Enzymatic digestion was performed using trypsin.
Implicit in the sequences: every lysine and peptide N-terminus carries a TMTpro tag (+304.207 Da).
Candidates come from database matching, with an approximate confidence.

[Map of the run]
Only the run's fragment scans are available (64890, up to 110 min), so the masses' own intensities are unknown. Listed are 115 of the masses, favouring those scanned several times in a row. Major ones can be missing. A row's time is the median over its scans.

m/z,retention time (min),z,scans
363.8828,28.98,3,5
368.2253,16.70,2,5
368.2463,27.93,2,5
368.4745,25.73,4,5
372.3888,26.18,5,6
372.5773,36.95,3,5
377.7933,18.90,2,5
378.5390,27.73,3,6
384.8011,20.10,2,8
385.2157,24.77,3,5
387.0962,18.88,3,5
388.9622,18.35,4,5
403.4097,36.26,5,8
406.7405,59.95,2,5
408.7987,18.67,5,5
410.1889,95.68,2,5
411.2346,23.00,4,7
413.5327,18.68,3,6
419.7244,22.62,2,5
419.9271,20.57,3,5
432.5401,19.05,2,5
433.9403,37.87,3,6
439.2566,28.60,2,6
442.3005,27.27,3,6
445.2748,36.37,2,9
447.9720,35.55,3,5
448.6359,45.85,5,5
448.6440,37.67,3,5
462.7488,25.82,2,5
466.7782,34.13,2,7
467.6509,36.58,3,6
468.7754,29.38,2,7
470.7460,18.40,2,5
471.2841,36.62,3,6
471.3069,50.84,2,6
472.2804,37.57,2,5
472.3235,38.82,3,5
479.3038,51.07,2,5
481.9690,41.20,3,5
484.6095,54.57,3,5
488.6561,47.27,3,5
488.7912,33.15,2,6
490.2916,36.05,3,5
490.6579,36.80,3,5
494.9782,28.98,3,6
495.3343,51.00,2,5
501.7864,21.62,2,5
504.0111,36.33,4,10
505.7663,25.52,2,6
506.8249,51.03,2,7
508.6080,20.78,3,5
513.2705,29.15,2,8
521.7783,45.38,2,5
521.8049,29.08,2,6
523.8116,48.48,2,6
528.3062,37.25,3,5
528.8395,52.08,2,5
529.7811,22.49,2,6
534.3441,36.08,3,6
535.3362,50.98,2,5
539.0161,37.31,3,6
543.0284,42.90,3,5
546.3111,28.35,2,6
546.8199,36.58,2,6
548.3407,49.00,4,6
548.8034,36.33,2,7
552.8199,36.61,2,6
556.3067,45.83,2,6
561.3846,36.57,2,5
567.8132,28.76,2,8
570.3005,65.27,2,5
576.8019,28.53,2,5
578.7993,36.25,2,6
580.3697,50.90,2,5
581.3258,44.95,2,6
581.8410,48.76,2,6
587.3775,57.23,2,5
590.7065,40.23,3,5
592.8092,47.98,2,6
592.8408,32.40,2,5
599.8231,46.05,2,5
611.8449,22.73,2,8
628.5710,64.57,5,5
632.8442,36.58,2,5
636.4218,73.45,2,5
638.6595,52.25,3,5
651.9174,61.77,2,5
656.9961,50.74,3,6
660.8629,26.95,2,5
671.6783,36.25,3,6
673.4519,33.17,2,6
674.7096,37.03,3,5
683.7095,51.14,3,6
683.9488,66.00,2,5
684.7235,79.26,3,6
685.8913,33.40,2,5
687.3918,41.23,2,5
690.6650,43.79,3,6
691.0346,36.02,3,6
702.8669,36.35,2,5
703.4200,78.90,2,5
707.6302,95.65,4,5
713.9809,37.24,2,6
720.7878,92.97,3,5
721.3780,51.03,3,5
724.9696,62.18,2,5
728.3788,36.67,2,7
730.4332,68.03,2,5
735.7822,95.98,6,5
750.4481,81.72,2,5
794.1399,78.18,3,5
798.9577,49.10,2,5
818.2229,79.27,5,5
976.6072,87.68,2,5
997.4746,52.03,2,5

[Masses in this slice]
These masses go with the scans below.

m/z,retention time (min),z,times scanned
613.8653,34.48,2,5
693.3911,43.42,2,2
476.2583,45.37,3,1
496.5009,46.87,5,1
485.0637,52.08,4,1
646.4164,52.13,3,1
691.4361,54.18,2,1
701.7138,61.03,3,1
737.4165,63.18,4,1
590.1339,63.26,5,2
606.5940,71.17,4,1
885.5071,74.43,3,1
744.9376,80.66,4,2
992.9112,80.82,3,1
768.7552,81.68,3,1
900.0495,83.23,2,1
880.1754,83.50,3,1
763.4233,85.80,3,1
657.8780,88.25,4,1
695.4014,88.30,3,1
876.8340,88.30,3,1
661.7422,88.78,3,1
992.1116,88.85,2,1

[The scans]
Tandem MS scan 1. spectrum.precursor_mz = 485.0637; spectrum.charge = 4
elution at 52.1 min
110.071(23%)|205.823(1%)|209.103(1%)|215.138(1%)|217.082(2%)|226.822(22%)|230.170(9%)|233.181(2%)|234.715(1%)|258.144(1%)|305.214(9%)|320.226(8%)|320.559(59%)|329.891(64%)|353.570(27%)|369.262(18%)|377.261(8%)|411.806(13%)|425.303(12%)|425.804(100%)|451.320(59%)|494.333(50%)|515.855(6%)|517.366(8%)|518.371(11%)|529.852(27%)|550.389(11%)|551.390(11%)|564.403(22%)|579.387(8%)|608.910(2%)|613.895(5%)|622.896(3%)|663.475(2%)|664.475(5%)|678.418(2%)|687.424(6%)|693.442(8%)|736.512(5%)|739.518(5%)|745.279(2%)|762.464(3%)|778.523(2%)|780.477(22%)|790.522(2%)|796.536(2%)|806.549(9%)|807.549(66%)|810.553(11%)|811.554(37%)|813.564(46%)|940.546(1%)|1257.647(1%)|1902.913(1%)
Potential peptides:
  KLHAVSEIK: 0.99
Fragment ions:
110.071: immonium H
209.103: int HA
217.082: int SE
258.144: int AVS
305.214: tag ion
329.891: b3^3
353.570: b4^3
369.262: b1^2
425.804: b2^2
451.320: y1
494.333: b3^2
529.852: b4^2
564.403: y2
579.387: b5^2
613.895: b6-H2O^2
622.896: b6^2
678.418: b7-H2O^2
687.424: b7^2
693.442: y3
762.464: y4-H2O
780.477: y4

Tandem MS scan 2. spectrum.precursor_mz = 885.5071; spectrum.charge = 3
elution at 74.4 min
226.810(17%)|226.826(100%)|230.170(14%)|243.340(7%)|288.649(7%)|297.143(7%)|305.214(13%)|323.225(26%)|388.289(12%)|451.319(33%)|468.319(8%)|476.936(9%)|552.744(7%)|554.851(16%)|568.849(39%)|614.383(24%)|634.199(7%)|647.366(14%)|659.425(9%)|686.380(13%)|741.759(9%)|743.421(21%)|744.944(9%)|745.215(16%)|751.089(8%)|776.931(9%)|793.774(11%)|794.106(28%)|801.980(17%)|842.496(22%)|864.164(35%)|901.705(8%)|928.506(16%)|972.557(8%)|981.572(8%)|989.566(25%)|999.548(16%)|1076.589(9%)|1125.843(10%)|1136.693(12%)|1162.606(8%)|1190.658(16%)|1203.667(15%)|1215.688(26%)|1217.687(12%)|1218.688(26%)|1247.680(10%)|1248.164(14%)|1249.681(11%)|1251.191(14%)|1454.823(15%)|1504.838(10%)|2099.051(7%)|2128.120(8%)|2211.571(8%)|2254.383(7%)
Potential peptides:
  DNIGKPM[Oxidation]ATLFVEYK: 0.99
Fragment ions:
305.214: tag ion
451.319: y1
568.849: b5^2
614.383: y2
647.366: b3
686.380: b4-H2O
743.421: y3
776.931: b9^2
842.496: y4
989.566: y5
1136.693: b5
1454.823: y10-CH4SO

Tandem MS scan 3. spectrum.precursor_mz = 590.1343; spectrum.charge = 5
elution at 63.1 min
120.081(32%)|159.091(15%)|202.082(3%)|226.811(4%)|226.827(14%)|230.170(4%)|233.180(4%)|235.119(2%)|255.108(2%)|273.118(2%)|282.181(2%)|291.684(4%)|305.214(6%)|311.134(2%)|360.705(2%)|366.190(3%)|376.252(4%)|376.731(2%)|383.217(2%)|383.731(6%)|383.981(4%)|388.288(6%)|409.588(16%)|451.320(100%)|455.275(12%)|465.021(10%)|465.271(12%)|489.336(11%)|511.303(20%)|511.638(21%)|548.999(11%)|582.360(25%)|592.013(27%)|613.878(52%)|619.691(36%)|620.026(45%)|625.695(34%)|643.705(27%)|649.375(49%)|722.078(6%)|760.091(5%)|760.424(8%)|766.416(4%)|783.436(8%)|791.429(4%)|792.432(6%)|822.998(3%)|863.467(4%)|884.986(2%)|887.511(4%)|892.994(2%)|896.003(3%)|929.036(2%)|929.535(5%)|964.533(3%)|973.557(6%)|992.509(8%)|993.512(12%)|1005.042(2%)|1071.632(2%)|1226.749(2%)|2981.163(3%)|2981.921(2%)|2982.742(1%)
Potential peptides:
  RAFKDHPAIETAFANSMK: 0.99
Fragment ions:
120.081: immonium F
202.082: int NS
235.119: int HP
255.108: int ANS-H2O
273.118: int ANS
282.181: int PAI
291.684: y2^2
305.214: tag ion
383.217: y4-H2O^2
409.588: b5^3
451.320: y1
455.275: b6^3
511.303: b8^3
511.638: b8^3+i
548.999: b9^3
582.360: y2
592.013: b10^3
613.878: b5^2
625.695: b11^3
649.375: b12^3
722.078: b14^3
760.091: b15^3
760.424: b15^3+i
783.436: y4
792.432: y12^2
822.998: b9^2
887.511: b10^2
929.036: b11-H2O^2
973.557: b12^2
1226.749: b5

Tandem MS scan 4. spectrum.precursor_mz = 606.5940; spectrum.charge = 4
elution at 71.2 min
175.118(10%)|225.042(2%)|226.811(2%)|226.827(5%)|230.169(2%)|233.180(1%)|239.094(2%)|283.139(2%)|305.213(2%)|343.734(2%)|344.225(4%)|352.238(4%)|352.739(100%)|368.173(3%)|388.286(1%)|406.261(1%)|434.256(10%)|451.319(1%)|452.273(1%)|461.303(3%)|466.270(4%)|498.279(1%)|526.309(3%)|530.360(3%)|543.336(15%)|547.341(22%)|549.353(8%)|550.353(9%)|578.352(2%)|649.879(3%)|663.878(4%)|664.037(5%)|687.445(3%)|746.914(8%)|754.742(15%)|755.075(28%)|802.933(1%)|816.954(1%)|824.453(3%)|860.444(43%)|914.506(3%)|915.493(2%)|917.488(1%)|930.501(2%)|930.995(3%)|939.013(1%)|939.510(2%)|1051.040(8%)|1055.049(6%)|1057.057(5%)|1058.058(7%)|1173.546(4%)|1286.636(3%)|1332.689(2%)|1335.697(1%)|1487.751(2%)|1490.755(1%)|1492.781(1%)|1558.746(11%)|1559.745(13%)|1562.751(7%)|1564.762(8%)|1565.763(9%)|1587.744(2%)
Potential peptides:
  EIPMRPGQLFMDPKR: 0.99
Fragment ions:
175.118: y1
283.139: int PGQ
305.213: tag ion
344.225: y3-NH3^2
352.739: y3^2
406.261: a1
434.256: b1
466.270: b5^2
498.279: y10^3
530.360: int PK
547.341: b2
663.878: b9^2
664.037: y14^3
687.445: y3-NH3
746.914: y10^2
802.933: b11^2
860.444: b12^2
914.506: b5-NH3
930.501: y13-NH3^2
930.995: y13-NH3^2+i
939.013: y13^2
939.510: y13^2+i

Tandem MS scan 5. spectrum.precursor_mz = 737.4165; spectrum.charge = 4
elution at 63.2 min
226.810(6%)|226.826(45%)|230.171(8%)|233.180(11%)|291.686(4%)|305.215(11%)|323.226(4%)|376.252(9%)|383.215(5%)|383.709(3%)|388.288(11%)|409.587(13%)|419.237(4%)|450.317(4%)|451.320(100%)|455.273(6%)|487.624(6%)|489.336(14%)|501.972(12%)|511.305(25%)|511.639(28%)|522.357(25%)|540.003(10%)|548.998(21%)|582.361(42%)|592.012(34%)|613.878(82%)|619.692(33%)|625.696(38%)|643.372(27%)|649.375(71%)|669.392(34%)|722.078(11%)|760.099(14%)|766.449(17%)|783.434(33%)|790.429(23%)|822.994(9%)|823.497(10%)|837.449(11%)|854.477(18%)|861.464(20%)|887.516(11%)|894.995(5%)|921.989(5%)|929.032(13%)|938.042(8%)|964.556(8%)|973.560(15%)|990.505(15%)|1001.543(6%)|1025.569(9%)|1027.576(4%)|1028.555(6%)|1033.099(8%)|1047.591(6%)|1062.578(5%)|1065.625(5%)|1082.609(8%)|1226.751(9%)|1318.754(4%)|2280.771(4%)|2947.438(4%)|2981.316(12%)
Same neutral mass as scan 3, in a different charge state and at about the same time. Recurring here: scan 3's b12^2, b12^3, b14^3, b15^3, y1, y2, y2^2 and y4.
Potential peptides:
  RAFKDHPAIETAFANSMK: 0.99
Fragment ions:
291.686: y2^2
305.215: tag ion
383.215: y4-H2O^2
383.709: y4-NH3^2
409.587: b5^3
419.237: int HPAI
451.320: y1
455.273: b6^3
487.624: b7^3
511.305: b8^3
511.639: b8^3+i
548.998: b9^3
582.361: y2
592.012: b10^3
613.878: b5^2
625.696: b11^3
649.375: b12^3
669.392: y3
722.078: b14^3
760.099: b15^3
766.449: b8^2
783.434: y4
822.994: b9^2
823.497: b9^2+i
837.449: y5-NH3
854.477: y5
887.516: b10^2
929.032: b11-H2O^2
938.042: b11^2
964.556: b12-H2O^2
973.560: b12^2
1001.543: y6
1082.609: b14^2
1226.751: b5

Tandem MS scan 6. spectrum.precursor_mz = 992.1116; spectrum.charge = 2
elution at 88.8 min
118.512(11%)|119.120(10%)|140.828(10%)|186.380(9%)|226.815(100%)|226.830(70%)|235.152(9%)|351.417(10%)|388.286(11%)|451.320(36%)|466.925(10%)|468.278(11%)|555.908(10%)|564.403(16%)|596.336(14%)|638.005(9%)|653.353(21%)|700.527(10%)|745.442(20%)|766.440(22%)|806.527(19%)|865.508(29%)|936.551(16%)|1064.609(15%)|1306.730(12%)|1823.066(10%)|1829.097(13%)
Potential peptides:
  YQGLVAQIELLK: 0.99
Fragment ions:
451.320: y1
468.278: b1
564.403: y2
596.336: b2
653.353: b3
766.440: b4
806.527: y4
865.508: b5
936.551: b6
1064.609: b7
1306.730: b9

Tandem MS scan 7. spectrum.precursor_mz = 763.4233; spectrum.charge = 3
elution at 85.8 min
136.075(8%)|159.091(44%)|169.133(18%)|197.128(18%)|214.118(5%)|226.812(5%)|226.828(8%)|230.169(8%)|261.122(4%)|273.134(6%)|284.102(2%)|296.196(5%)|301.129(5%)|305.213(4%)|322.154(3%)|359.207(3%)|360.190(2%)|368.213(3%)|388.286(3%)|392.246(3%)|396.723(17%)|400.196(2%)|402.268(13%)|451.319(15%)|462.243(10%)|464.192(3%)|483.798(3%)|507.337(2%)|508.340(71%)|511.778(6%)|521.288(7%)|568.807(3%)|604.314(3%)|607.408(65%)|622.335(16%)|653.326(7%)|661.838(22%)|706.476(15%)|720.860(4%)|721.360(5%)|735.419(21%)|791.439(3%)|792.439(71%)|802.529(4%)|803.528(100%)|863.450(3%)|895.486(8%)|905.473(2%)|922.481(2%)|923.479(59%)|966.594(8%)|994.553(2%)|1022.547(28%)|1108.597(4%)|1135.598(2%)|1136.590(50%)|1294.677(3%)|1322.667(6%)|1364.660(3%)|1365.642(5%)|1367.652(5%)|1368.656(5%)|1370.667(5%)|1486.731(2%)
Potential peptides:
  SETLGMVNWYPVVGK: 0.99
Fragment ions:
136.075: immonium Y
159.091: immonium W
169.133: int PV-CO
197.128: int PV
214.118: int VN
261.122: int YP
273.134: int NW-CO
296.196: int PVV
301.129: int NW
305.213: tag ion
360.190: int YPV
392.246: b1
400.196: int VNW
402.268: y5^2
451.319: y1
464.192: int NWY
483.798: y6^2
508.340: y2
521.288: b2
607.408: y3
622.335: b3
706.476: y4
735.419: b4
792.439: b5
803.528: y5
895.486: a6
905.473: b6-H2O
923.479: b6
966.594: y6
994.553: a7
1022.547: b7
1108.597: a8
1136.590: b8
1294.677: a9
1322.667: b9

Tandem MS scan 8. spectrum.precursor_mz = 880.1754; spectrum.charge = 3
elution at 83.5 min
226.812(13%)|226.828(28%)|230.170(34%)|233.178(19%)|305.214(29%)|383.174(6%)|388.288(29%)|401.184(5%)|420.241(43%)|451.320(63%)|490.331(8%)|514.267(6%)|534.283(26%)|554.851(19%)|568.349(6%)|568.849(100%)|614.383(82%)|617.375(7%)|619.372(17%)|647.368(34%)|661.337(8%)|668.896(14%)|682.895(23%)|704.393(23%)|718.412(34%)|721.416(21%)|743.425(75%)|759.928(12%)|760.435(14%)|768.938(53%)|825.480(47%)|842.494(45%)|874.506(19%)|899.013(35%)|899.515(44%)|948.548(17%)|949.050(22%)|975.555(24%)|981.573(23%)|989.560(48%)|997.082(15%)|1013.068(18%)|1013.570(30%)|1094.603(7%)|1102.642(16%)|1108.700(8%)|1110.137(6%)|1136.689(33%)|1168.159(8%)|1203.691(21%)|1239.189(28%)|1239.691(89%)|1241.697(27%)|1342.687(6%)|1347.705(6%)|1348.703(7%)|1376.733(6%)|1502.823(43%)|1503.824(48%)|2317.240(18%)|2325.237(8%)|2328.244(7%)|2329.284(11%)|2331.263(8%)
Relative to scan 2, the neutral mass is about 16.00 Da lighter. Shared peaks include that scan's b3, b5, b5^2, y1, y2, y3, y4 and y5. Moved by the same mass, divided by the ion's charge: that scan's b9^2 to 768.938.
Potential peptides:
  DNIGKPMATLFVEYK: 0.99
Fragment ions:
305.214: tag ion
401.184: int PMAT
420.241: b1
451.320: y1
490.331: int GK
514.267: int PMATL
534.283: b2
568.849: b5^2
614.383: y2
617.375: b6^2
619.372: a3
647.368: b3
661.337: int PMATLF
682.895: b7^2
704.393: b4
718.412: b8^2
743.425: y3
759.928: b9-H2O^2
760.435: b9-H2O^2+i
768.938: b9^2
825.480: b10^2
842.494: y4
874.506: precursor-NH3^3
899.013: b11^2
899.515: b11^2+i
948.548: b12^2
949.050: b12^2+i
989.560: y5
1013.068: b13^2
1013.570: b13^2+i
1094.603: b14^2
1102.642: y6
1108.700: a5
1110.137: y14^2
1136.689: b5
1203.691: y7
1502.823: y10
1503.824: y10+i

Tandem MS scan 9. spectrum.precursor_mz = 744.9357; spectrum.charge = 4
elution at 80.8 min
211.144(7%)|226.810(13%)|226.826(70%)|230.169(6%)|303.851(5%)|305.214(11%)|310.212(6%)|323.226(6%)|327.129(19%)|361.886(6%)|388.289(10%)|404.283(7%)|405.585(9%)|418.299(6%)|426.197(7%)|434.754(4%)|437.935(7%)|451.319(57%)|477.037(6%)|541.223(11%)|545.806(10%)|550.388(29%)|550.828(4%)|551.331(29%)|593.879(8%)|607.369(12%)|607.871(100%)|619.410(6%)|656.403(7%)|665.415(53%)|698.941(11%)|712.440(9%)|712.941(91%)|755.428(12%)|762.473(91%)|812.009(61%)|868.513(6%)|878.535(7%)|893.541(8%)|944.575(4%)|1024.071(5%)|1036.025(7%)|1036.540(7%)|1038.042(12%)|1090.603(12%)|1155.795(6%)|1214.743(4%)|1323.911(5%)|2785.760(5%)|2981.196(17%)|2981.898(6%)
Potential peptides:
  YNSKLPIVVYTPDNVDVK: 0.99
Fragment ions:
211.144: int LP
305.214: tag ion
310.212: int PIV
327.129: int PDN
426.197: int PDNV
451.319: y1
541.223: int PDNVD
545.806: y7^2
550.388: y2
551.331: b4^2
607.871: b5^2
656.403: b6^2
665.415: y3
712.941: b7^2
762.473: b8^2
812.009: b9^2
893.541: b10^2
1090.603: y7
1214.743: b5

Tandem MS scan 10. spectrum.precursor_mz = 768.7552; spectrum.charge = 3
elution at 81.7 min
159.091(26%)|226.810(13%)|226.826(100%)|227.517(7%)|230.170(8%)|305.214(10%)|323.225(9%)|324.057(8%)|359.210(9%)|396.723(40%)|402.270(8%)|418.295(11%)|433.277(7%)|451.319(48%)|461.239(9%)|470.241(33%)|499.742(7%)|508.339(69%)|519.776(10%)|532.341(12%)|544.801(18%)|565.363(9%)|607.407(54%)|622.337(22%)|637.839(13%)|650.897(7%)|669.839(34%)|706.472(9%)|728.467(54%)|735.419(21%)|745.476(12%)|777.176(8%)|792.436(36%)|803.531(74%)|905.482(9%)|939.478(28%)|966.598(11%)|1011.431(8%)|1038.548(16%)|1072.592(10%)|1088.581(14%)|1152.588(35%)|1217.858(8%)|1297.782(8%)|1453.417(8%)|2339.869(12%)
Compared with scan 7, the neutral mass is about 16.00 Da heavier. Recurring here: that scan's b5, y1, y2, y3, y4, y5, y5^2 and y6. Moved by the same mass: that scan's b6 to 939.478, b7 to 1038.548, b8 to 1152.588.
Potential peptides:
  SETLGM[Oxidation]VNWYPVVGK: 0.99
Fragment ions:
159.091: immonium W
305.214: tag ion
402.270: y5^2
451.319: y1
508.339: y2
607.407: y3
622.337: b3
706.472: y4
735.419: b4
792.436: b5
803.531: y5
939.478: b6
966.598: y6
1038.548: b7
1152.588: b8

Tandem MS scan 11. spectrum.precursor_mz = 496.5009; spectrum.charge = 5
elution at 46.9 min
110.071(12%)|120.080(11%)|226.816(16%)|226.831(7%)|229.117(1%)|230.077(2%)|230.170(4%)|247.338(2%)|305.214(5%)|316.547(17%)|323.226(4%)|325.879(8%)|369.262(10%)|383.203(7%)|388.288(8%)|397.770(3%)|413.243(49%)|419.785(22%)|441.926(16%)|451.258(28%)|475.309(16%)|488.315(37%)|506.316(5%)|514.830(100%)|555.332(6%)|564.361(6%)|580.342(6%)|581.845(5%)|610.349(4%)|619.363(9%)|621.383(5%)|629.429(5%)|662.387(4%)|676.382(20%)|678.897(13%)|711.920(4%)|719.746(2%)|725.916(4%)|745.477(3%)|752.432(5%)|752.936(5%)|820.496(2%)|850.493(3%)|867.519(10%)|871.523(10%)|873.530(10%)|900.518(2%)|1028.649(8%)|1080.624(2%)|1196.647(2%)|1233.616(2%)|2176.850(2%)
Potential peptides:
  KTHFDNVPVKPQR: 0.99
Fragment ions:
110.071: immonium H
120.080: immonium F
230.077: int DN
305.214: tag ion
325.879: b3^3
369.262: b1^2
383.203: y3-NH3
413.243: b5^3
419.785: b2^2
451.258: b6^3
488.315: b3^2
506.316: y6-NH3^2
514.830: y6^2
564.361: y7^2
610.349: b5-H2O^2
619.363: b5^2
621.383: y8^2
629.429: int PVK
676.382: b6^2
678.897: y9^2
725.916: b7^2
752.432: y10^2
752.936: y10^2+i
1028.649: y6

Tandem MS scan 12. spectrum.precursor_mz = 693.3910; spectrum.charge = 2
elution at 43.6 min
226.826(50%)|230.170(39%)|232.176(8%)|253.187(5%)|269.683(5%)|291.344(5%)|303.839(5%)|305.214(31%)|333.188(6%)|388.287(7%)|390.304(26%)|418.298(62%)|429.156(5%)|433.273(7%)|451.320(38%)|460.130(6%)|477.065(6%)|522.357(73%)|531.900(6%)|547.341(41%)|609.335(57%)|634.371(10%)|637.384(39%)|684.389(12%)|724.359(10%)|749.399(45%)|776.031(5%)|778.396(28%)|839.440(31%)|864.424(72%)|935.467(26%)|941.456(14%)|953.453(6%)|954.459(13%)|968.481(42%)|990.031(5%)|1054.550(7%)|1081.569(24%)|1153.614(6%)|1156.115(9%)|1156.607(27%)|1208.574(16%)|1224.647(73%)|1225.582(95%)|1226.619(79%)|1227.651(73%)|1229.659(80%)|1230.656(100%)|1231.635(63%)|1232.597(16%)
Potential peptides:
  IESDDAK: 0.99
Fragment ions:
305.214: tag ion
390.304: a1
418.298: b1
451.320: y1
522.357: y2
547.341: b2
634.371: b3
637.384: y3
684.389: precursor-H2O^2
749.399: b4
839.440: y5
864.424: b5
935.467: b6
968.481: y6
Likely also present: QTEDYITGR, charge 2, m/z 693.86; its peaks: y3 333.188, y5 609.335, y6 724.359, b5 941.456

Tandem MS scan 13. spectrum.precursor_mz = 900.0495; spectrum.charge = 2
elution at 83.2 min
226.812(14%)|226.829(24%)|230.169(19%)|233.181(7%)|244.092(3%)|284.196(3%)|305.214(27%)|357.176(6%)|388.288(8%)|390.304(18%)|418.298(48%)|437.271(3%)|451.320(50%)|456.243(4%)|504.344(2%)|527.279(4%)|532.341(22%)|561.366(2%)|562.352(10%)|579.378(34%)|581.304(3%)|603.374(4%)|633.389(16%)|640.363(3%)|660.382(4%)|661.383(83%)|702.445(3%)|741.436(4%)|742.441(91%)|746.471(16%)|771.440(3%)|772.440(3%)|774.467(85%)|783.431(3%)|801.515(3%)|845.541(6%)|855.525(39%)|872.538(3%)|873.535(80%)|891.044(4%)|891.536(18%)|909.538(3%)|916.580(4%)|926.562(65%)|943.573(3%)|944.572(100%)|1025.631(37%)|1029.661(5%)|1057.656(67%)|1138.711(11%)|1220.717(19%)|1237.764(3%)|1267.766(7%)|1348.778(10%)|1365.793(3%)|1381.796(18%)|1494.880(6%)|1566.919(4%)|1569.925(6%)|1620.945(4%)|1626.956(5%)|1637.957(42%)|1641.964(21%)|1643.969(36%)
Potential peptides:
  LNEIVAIYQK: 0.99
Fragment ions:
244.092: int NE
284.196: int IVA
305.214: tag ion
357.176: int NEI
390.304: a1
418.298: b1
451.320: y1
456.243: int NEIV
504.344: a2
532.341: b2
561.366: y2-H2O
562.352: y2-NH3
579.378: y2
633.389: a3
661.383: b3
742.441: y3
746.471: a4
774.467: b4
845.541: a5
855.525: y4
873.535: b5
891.044: precursor-H2O^2
891.536: precursor-NH3^2
909.538: y5-NH3
916.580: a6
926.562: y5
944.572: b6
1025.631: y6
1029.661: a7
1057.656: b7
1138.711: y7
1220.717: b8
1267.766: y8
1348.778: b9
1381.796: y9

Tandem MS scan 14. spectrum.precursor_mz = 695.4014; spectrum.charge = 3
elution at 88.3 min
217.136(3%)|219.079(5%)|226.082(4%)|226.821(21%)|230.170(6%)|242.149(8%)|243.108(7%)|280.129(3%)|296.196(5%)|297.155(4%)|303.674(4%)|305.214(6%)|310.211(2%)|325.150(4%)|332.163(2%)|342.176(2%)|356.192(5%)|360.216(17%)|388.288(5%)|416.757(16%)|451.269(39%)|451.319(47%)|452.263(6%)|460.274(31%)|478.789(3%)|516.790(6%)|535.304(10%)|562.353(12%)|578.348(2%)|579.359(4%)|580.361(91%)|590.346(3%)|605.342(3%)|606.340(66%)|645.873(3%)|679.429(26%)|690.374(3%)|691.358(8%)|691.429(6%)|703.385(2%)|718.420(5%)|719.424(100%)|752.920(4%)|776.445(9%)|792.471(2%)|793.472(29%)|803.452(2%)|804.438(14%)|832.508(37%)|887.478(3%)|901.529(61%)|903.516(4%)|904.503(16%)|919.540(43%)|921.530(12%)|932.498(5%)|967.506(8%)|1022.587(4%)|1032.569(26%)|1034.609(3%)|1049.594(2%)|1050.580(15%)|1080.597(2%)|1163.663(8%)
Potential peptides:
  TEALISMIQNVEK: 0.99
Fragment ions:
219.079: int SM
242.149: int IQ
243.108: int QN
305.214: tag ion
332.163: int ISM
342.176: int QNV
356.192: int IQN
451.319: y1
452.263: y5-H2O^2
535.304: b2
562.353: y2-H2O
578.348: a3
580.361: y2
606.340: b3
679.429: y3
691.429: a4
719.424: b4
776.445: y4-NH3
793.472: y4
832.508: b5
901.529: b6-H2O
903.516: y5-H2O
904.503: y5-NH3
919.540: b6
921.530: y5
1022.587: a7
1032.569: b7-H2O
1034.609: y6
1050.580: b7
1163.663: b8

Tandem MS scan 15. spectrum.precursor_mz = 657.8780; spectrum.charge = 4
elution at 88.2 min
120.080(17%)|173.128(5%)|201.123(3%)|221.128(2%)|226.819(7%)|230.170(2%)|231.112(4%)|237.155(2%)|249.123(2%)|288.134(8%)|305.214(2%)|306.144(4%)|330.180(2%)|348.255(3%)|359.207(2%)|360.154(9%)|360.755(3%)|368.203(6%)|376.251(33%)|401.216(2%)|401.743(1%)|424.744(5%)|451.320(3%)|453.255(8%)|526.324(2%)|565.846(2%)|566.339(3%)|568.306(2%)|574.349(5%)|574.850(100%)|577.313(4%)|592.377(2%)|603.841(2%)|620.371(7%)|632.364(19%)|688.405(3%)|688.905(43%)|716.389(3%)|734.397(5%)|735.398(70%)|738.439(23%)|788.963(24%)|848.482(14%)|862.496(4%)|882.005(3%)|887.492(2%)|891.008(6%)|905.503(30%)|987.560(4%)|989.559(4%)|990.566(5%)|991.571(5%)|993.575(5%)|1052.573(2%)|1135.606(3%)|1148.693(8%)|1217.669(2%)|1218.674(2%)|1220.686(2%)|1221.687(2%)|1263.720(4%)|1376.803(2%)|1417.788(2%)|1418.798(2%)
Potential peptides:
  APFDLGFTVIDPTTELRK: 0.99
Fragment ions:
120.080: immonium F
173.128: int TV-CO
201.123: int TV
221.128: int FT-CO
231.112: int FT-H2O
249.123: int FT
288.134: int GFT-H2O
305.214: tag ion
306.144: int GFT
348.255: a1
360.154: int PFD
360.755: y3^2
376.251: b1
451.320: y1
526.324: y6^2
565.846: y7-H2O^2
566.339: y7-NH3^2
574.850: y7^2
592.377: a3
620.371: b3
632.364: y8^2
688.905: y9^2
735.398: b4
738.439: y10^2
788.963: y11^2
848.482: b5
862.496: y12^2
882.005: y13-H2O^2
887.492: b6-H2O
891.008: y13^2
905.503: b6
1052.573: b7
1135.606: b8-H2O
1148.693: y7
1263.720: y8
1376.803: y9

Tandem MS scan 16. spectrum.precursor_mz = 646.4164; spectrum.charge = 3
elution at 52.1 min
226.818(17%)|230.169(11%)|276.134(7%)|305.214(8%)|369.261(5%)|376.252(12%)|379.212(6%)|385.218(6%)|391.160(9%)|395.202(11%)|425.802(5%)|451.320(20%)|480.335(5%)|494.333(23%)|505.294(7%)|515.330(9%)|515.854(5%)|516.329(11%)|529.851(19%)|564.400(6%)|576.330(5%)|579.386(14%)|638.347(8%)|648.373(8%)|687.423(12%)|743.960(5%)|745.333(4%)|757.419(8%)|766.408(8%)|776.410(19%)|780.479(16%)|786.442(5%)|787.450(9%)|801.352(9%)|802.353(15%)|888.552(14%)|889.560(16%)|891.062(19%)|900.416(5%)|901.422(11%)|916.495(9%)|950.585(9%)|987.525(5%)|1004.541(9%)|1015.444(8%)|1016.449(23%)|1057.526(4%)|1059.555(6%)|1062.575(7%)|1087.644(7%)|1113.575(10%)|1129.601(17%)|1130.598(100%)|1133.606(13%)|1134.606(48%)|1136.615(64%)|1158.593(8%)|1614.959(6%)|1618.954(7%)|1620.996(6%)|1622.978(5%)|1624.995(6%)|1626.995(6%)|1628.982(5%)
Same neutral mass as scan 1, at another charge and at about the same time. The peaks in common include that scan's b2^2, b3^2, b4^2, b5^2, b7^2, y1, y2 and y4.
Potential peptides:
  KLHAVSEIK: 0.99
Fragment ions:
305.214: tag ion
369.261: b1^2
425.802: b2^2
451.320: y1
494.333: b3^2
529.851: b4^2
564.400: y2
579.386: b5^2
687.423: b7^2
743.960: b8^2
780.479: y4
950.585: y6
1087.644: y7
Likely also present: AEAAEINLR, charge 2, m/z 645.87; its peaks: b2 505.294, y4 515.330, b3 576.330, b5 776.410, y7 786.442

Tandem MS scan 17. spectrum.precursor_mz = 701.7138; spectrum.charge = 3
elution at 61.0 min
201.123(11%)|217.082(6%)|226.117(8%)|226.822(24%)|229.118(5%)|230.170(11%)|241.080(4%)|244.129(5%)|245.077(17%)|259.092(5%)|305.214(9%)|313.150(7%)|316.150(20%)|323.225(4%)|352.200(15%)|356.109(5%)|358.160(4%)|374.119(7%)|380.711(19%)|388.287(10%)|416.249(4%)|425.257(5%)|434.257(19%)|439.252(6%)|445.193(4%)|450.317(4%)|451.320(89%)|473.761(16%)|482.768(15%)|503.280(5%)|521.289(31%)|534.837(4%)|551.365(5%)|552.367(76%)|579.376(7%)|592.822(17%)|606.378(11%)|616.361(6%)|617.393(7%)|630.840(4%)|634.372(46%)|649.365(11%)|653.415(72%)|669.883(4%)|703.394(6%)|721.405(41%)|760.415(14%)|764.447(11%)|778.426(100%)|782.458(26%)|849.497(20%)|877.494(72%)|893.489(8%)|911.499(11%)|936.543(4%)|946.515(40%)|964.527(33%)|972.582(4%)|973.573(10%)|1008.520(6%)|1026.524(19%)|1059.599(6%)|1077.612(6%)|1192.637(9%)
Potential peptides:
  ESISGVSLDEETTK: 0.99
Fragment ions:
201.123: int SI
217.082: int DE-CO
226.117: int SGV-H2O
229.118: int LD
241.080: int EE-H2O
244.129: int SGV
245.077: int DE
259.092: int EE
305.214: tag ion
316.150: int SLD
356.109: int DEE-H2O
358.160: int LDE
374.119: int DEE
434.257: b1
445.193: int SLDE
451.320: y1
503.280: b2-H2O
521.289: b2
552.367: y2
606.378: a3
616.361: b3-H2O
634.372: b3
653.415: y3
703.394: b4-H2O
721.405: b4
760.415: b5-H2O
764.447: y4-H2O
778.426: b5
782.458: y4
849.497: a6
877.494: b6
893.489: y5-H2O
911.499: y5
946.515: b7-H2O
964.527: b7
1008.520: y6-H2O
1026.524: y6
1059.599: b8-H2O
1077.612: b8
1192.637: b9

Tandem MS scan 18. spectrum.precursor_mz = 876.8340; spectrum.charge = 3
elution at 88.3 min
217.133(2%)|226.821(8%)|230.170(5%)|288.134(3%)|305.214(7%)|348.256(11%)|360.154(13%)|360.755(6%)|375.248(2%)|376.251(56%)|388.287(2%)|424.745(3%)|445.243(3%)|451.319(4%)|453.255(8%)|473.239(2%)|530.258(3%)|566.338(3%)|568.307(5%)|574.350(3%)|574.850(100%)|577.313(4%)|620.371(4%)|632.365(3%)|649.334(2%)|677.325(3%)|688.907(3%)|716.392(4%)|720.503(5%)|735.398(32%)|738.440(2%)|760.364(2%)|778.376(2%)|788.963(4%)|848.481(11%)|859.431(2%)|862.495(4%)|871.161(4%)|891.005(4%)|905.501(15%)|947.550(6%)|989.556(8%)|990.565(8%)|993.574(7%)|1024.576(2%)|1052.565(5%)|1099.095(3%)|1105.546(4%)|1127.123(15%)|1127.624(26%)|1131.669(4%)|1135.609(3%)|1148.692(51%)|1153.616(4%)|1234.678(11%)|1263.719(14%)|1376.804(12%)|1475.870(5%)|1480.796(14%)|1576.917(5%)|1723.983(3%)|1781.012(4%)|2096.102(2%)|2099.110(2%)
Same neutral mass as scan 15, at another charge and at about the same time. The peaks in common include scan 15's y8, y8^2, y9, y9^2, y10^2, y11^2, y12^2 and y13^2.
Potential peptides:
  APFDLGFTVIDPTTELRK: 0.99
Fragment ions:
305.214: tag ion
348.256: a1
360.154: int PFD
360.755: y3^2
376.251: b1
451.319: y1
473.239: int PFDL
530.258: int PFDLG
566.338: y7-NH3^2
574.850: y7^2
620.371: b3
632.365: y8^2
677.325: int PFDLGF
688.907: y9^2
720.503: y3
735.398: b4
738.440: y10^2
788.963: y11^2
848.481: b5
862.495: y12^2
871.161: precursor-NH3^3
891.005: y13^2
905.501: b6
947.550: y14^2
1024.576: a7
1052.565: b7
1127.123: y17^2
1127.624: y17^2+i
1131.669: y7-NH3
1135.609: b8-H2O
1148.692: y7
1153.616: b8
1234.678: b9-H2O
1263.719: y8
1376.804: y9
1475.870: y10
1480.796: b11
1576.917: y11
1723.983: y12
1781.012: y13

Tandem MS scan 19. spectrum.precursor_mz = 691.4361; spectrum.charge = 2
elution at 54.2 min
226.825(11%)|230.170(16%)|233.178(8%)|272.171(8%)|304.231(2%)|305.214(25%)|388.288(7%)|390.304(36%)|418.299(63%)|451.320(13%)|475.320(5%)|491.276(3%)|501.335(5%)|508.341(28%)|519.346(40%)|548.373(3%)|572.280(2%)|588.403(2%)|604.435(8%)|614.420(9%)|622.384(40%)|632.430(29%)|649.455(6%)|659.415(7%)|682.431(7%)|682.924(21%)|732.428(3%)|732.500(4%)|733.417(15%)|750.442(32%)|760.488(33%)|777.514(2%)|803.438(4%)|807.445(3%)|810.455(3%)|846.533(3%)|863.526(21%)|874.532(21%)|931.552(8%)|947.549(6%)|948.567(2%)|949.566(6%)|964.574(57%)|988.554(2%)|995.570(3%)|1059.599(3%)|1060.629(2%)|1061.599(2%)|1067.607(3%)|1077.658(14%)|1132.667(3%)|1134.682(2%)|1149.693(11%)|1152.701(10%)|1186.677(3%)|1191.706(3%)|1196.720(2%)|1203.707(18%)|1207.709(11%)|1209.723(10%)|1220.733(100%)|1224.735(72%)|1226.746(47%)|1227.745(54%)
Potential peptides:
  ITLQNGK: 0.99
Fragment ions:
305.214: tag ion
390.304: a1
418.299: b1
451.320: y1
501.335: b2-H2O
508.341: y2
519.346: b2
604.435: a3
614.420: b3-H2O
622.384: y3
632.430: b3
682.431: precursor-H2O^2
682.924: precursor-NH3^2
732.428: y4-H2O
733.417: y4-NH3
750.442: y4
760.488: b4
846.533: a5
863.526: y5
874.532: b5
931.552: b6
947.549: y6-NH3
964.574: y6

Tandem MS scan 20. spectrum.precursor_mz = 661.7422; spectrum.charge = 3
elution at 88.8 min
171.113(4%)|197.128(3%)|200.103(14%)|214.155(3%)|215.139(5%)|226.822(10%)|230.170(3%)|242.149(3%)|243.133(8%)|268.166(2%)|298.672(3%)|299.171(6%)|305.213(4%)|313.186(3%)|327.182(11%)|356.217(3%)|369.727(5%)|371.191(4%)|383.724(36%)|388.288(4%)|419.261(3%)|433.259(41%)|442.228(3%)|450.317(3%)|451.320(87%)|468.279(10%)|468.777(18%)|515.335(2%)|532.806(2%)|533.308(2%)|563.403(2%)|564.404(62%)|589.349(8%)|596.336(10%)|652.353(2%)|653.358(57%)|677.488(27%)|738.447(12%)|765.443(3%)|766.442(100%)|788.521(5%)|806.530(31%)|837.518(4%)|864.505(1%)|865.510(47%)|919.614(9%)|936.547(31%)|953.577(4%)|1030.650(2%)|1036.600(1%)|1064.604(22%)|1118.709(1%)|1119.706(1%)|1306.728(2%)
Same neutral mass as scan 6, at another charge and at about the same time. Shared peaks include scan 6's b4, b5, b6, b7, b9, y1, y2 and y4.
Potential peptides:
  YQGLVAQIELLK: 0.99
Fragment ions:
171.113: int GL
200.103: int AQ
214.155: int QI-CO
215.139: int IE-CO
242.149: int QI
243.133: int IE
299.171: int QGL
305.213: tag ion
313.186: int AQI
356.217: int IEL
371.191: int QIE
442.228: int AQIE
451.320: y1
468.279: b1
515.335: y6-H2O^2
564.404: y2
596.336: b2
653.358: b3
677.488: y3
738.447: a4
766.442: b4
788.521: y4-H2O
806.530: y4
837.518: a5
865.510: b5
919.614: y5
936.547: b6
1030.650: y6-NH3
1064.604: b7
1118.709: y7
1119.706: y7+i
1306.728: b9

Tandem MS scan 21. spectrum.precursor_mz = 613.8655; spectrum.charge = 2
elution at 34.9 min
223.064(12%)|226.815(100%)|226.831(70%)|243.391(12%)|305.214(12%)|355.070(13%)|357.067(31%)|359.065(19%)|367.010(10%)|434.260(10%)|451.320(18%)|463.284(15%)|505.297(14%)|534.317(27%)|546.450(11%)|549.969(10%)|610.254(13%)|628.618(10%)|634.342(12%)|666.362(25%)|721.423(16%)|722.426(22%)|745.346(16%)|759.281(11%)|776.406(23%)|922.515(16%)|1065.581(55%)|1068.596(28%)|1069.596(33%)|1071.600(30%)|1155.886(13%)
Potential peptides: no reliable match

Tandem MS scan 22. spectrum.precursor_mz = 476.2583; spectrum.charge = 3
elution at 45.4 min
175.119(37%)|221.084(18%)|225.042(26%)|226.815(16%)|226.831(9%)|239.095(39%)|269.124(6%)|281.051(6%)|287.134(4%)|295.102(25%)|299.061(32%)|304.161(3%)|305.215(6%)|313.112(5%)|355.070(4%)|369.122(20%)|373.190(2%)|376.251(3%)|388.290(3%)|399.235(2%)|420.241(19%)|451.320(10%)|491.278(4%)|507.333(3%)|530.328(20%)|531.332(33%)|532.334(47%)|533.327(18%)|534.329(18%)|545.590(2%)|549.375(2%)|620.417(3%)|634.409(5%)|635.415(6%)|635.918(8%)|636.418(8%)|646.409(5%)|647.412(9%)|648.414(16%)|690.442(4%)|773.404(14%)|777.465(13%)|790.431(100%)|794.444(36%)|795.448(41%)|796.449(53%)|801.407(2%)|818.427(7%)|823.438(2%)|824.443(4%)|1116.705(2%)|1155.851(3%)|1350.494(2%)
Potential peptides: unassigned

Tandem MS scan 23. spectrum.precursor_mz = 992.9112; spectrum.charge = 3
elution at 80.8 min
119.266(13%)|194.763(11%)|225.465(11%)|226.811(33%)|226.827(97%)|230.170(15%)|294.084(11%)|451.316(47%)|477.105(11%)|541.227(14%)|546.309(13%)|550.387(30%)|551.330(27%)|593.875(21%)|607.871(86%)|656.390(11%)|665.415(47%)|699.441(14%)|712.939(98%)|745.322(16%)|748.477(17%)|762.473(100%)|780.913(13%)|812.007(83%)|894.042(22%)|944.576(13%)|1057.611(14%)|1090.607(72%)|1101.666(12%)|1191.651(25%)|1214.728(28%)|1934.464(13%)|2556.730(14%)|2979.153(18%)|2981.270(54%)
Same neutral mass as scan 9, in a different charge state and at about the same time. The peaks in common include that scan's b5^2, b7^2, b8^2, b9^2, y1, y2, y3 and y7.
Potential peptides:
  YNSKLPIVVYTPDNVDVK: 0.99
Fragment ions:
451.316: y1
541.227: int PDNVD
550.387: y2
551.330: b4^2
607.871: b5^2
665.415: y3
712.939: b7^2
762.473: b8^2
812.007: b9^2
1090.607: y7
1191.651: y8
1214.728: b5

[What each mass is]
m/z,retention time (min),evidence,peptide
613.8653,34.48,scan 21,no label
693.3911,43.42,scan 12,IESDDAK
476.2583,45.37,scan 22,no label
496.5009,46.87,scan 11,KTHFDNVPVKPQR
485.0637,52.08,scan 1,KLHAVSEIK
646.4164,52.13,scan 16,KLHAVSEIK
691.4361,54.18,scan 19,ITLQNGK
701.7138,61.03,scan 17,ESISGVSLDEETTK
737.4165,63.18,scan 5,RAFKDHPAIETAFANSMK
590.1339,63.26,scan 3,RAFKDHPAIETAFANSMK
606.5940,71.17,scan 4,EIPMRPGQLFMDPKR
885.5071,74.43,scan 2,DNIGKPM[Oxidation]ATLFVEYK
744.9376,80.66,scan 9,YNSKLPIVVYTPDNVDVK
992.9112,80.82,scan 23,YNSKLPIVVYTPDNVDVK
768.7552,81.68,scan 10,SETLGM[Oxidation]VNWYPVVGK
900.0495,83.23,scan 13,LNEIVAIYQK
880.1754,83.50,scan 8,DNIGKPMATLFVEYK
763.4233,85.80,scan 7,SETLGMVNWYPVVGK
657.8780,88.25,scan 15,APFDLGFTVIDPTTELRK
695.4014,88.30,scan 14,TEALISMIQNVEK
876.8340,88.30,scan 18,APFDLGFTVIDPTTELRK
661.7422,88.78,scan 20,YQGLVAQIELLK
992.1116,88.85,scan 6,YQGLVAQIELLK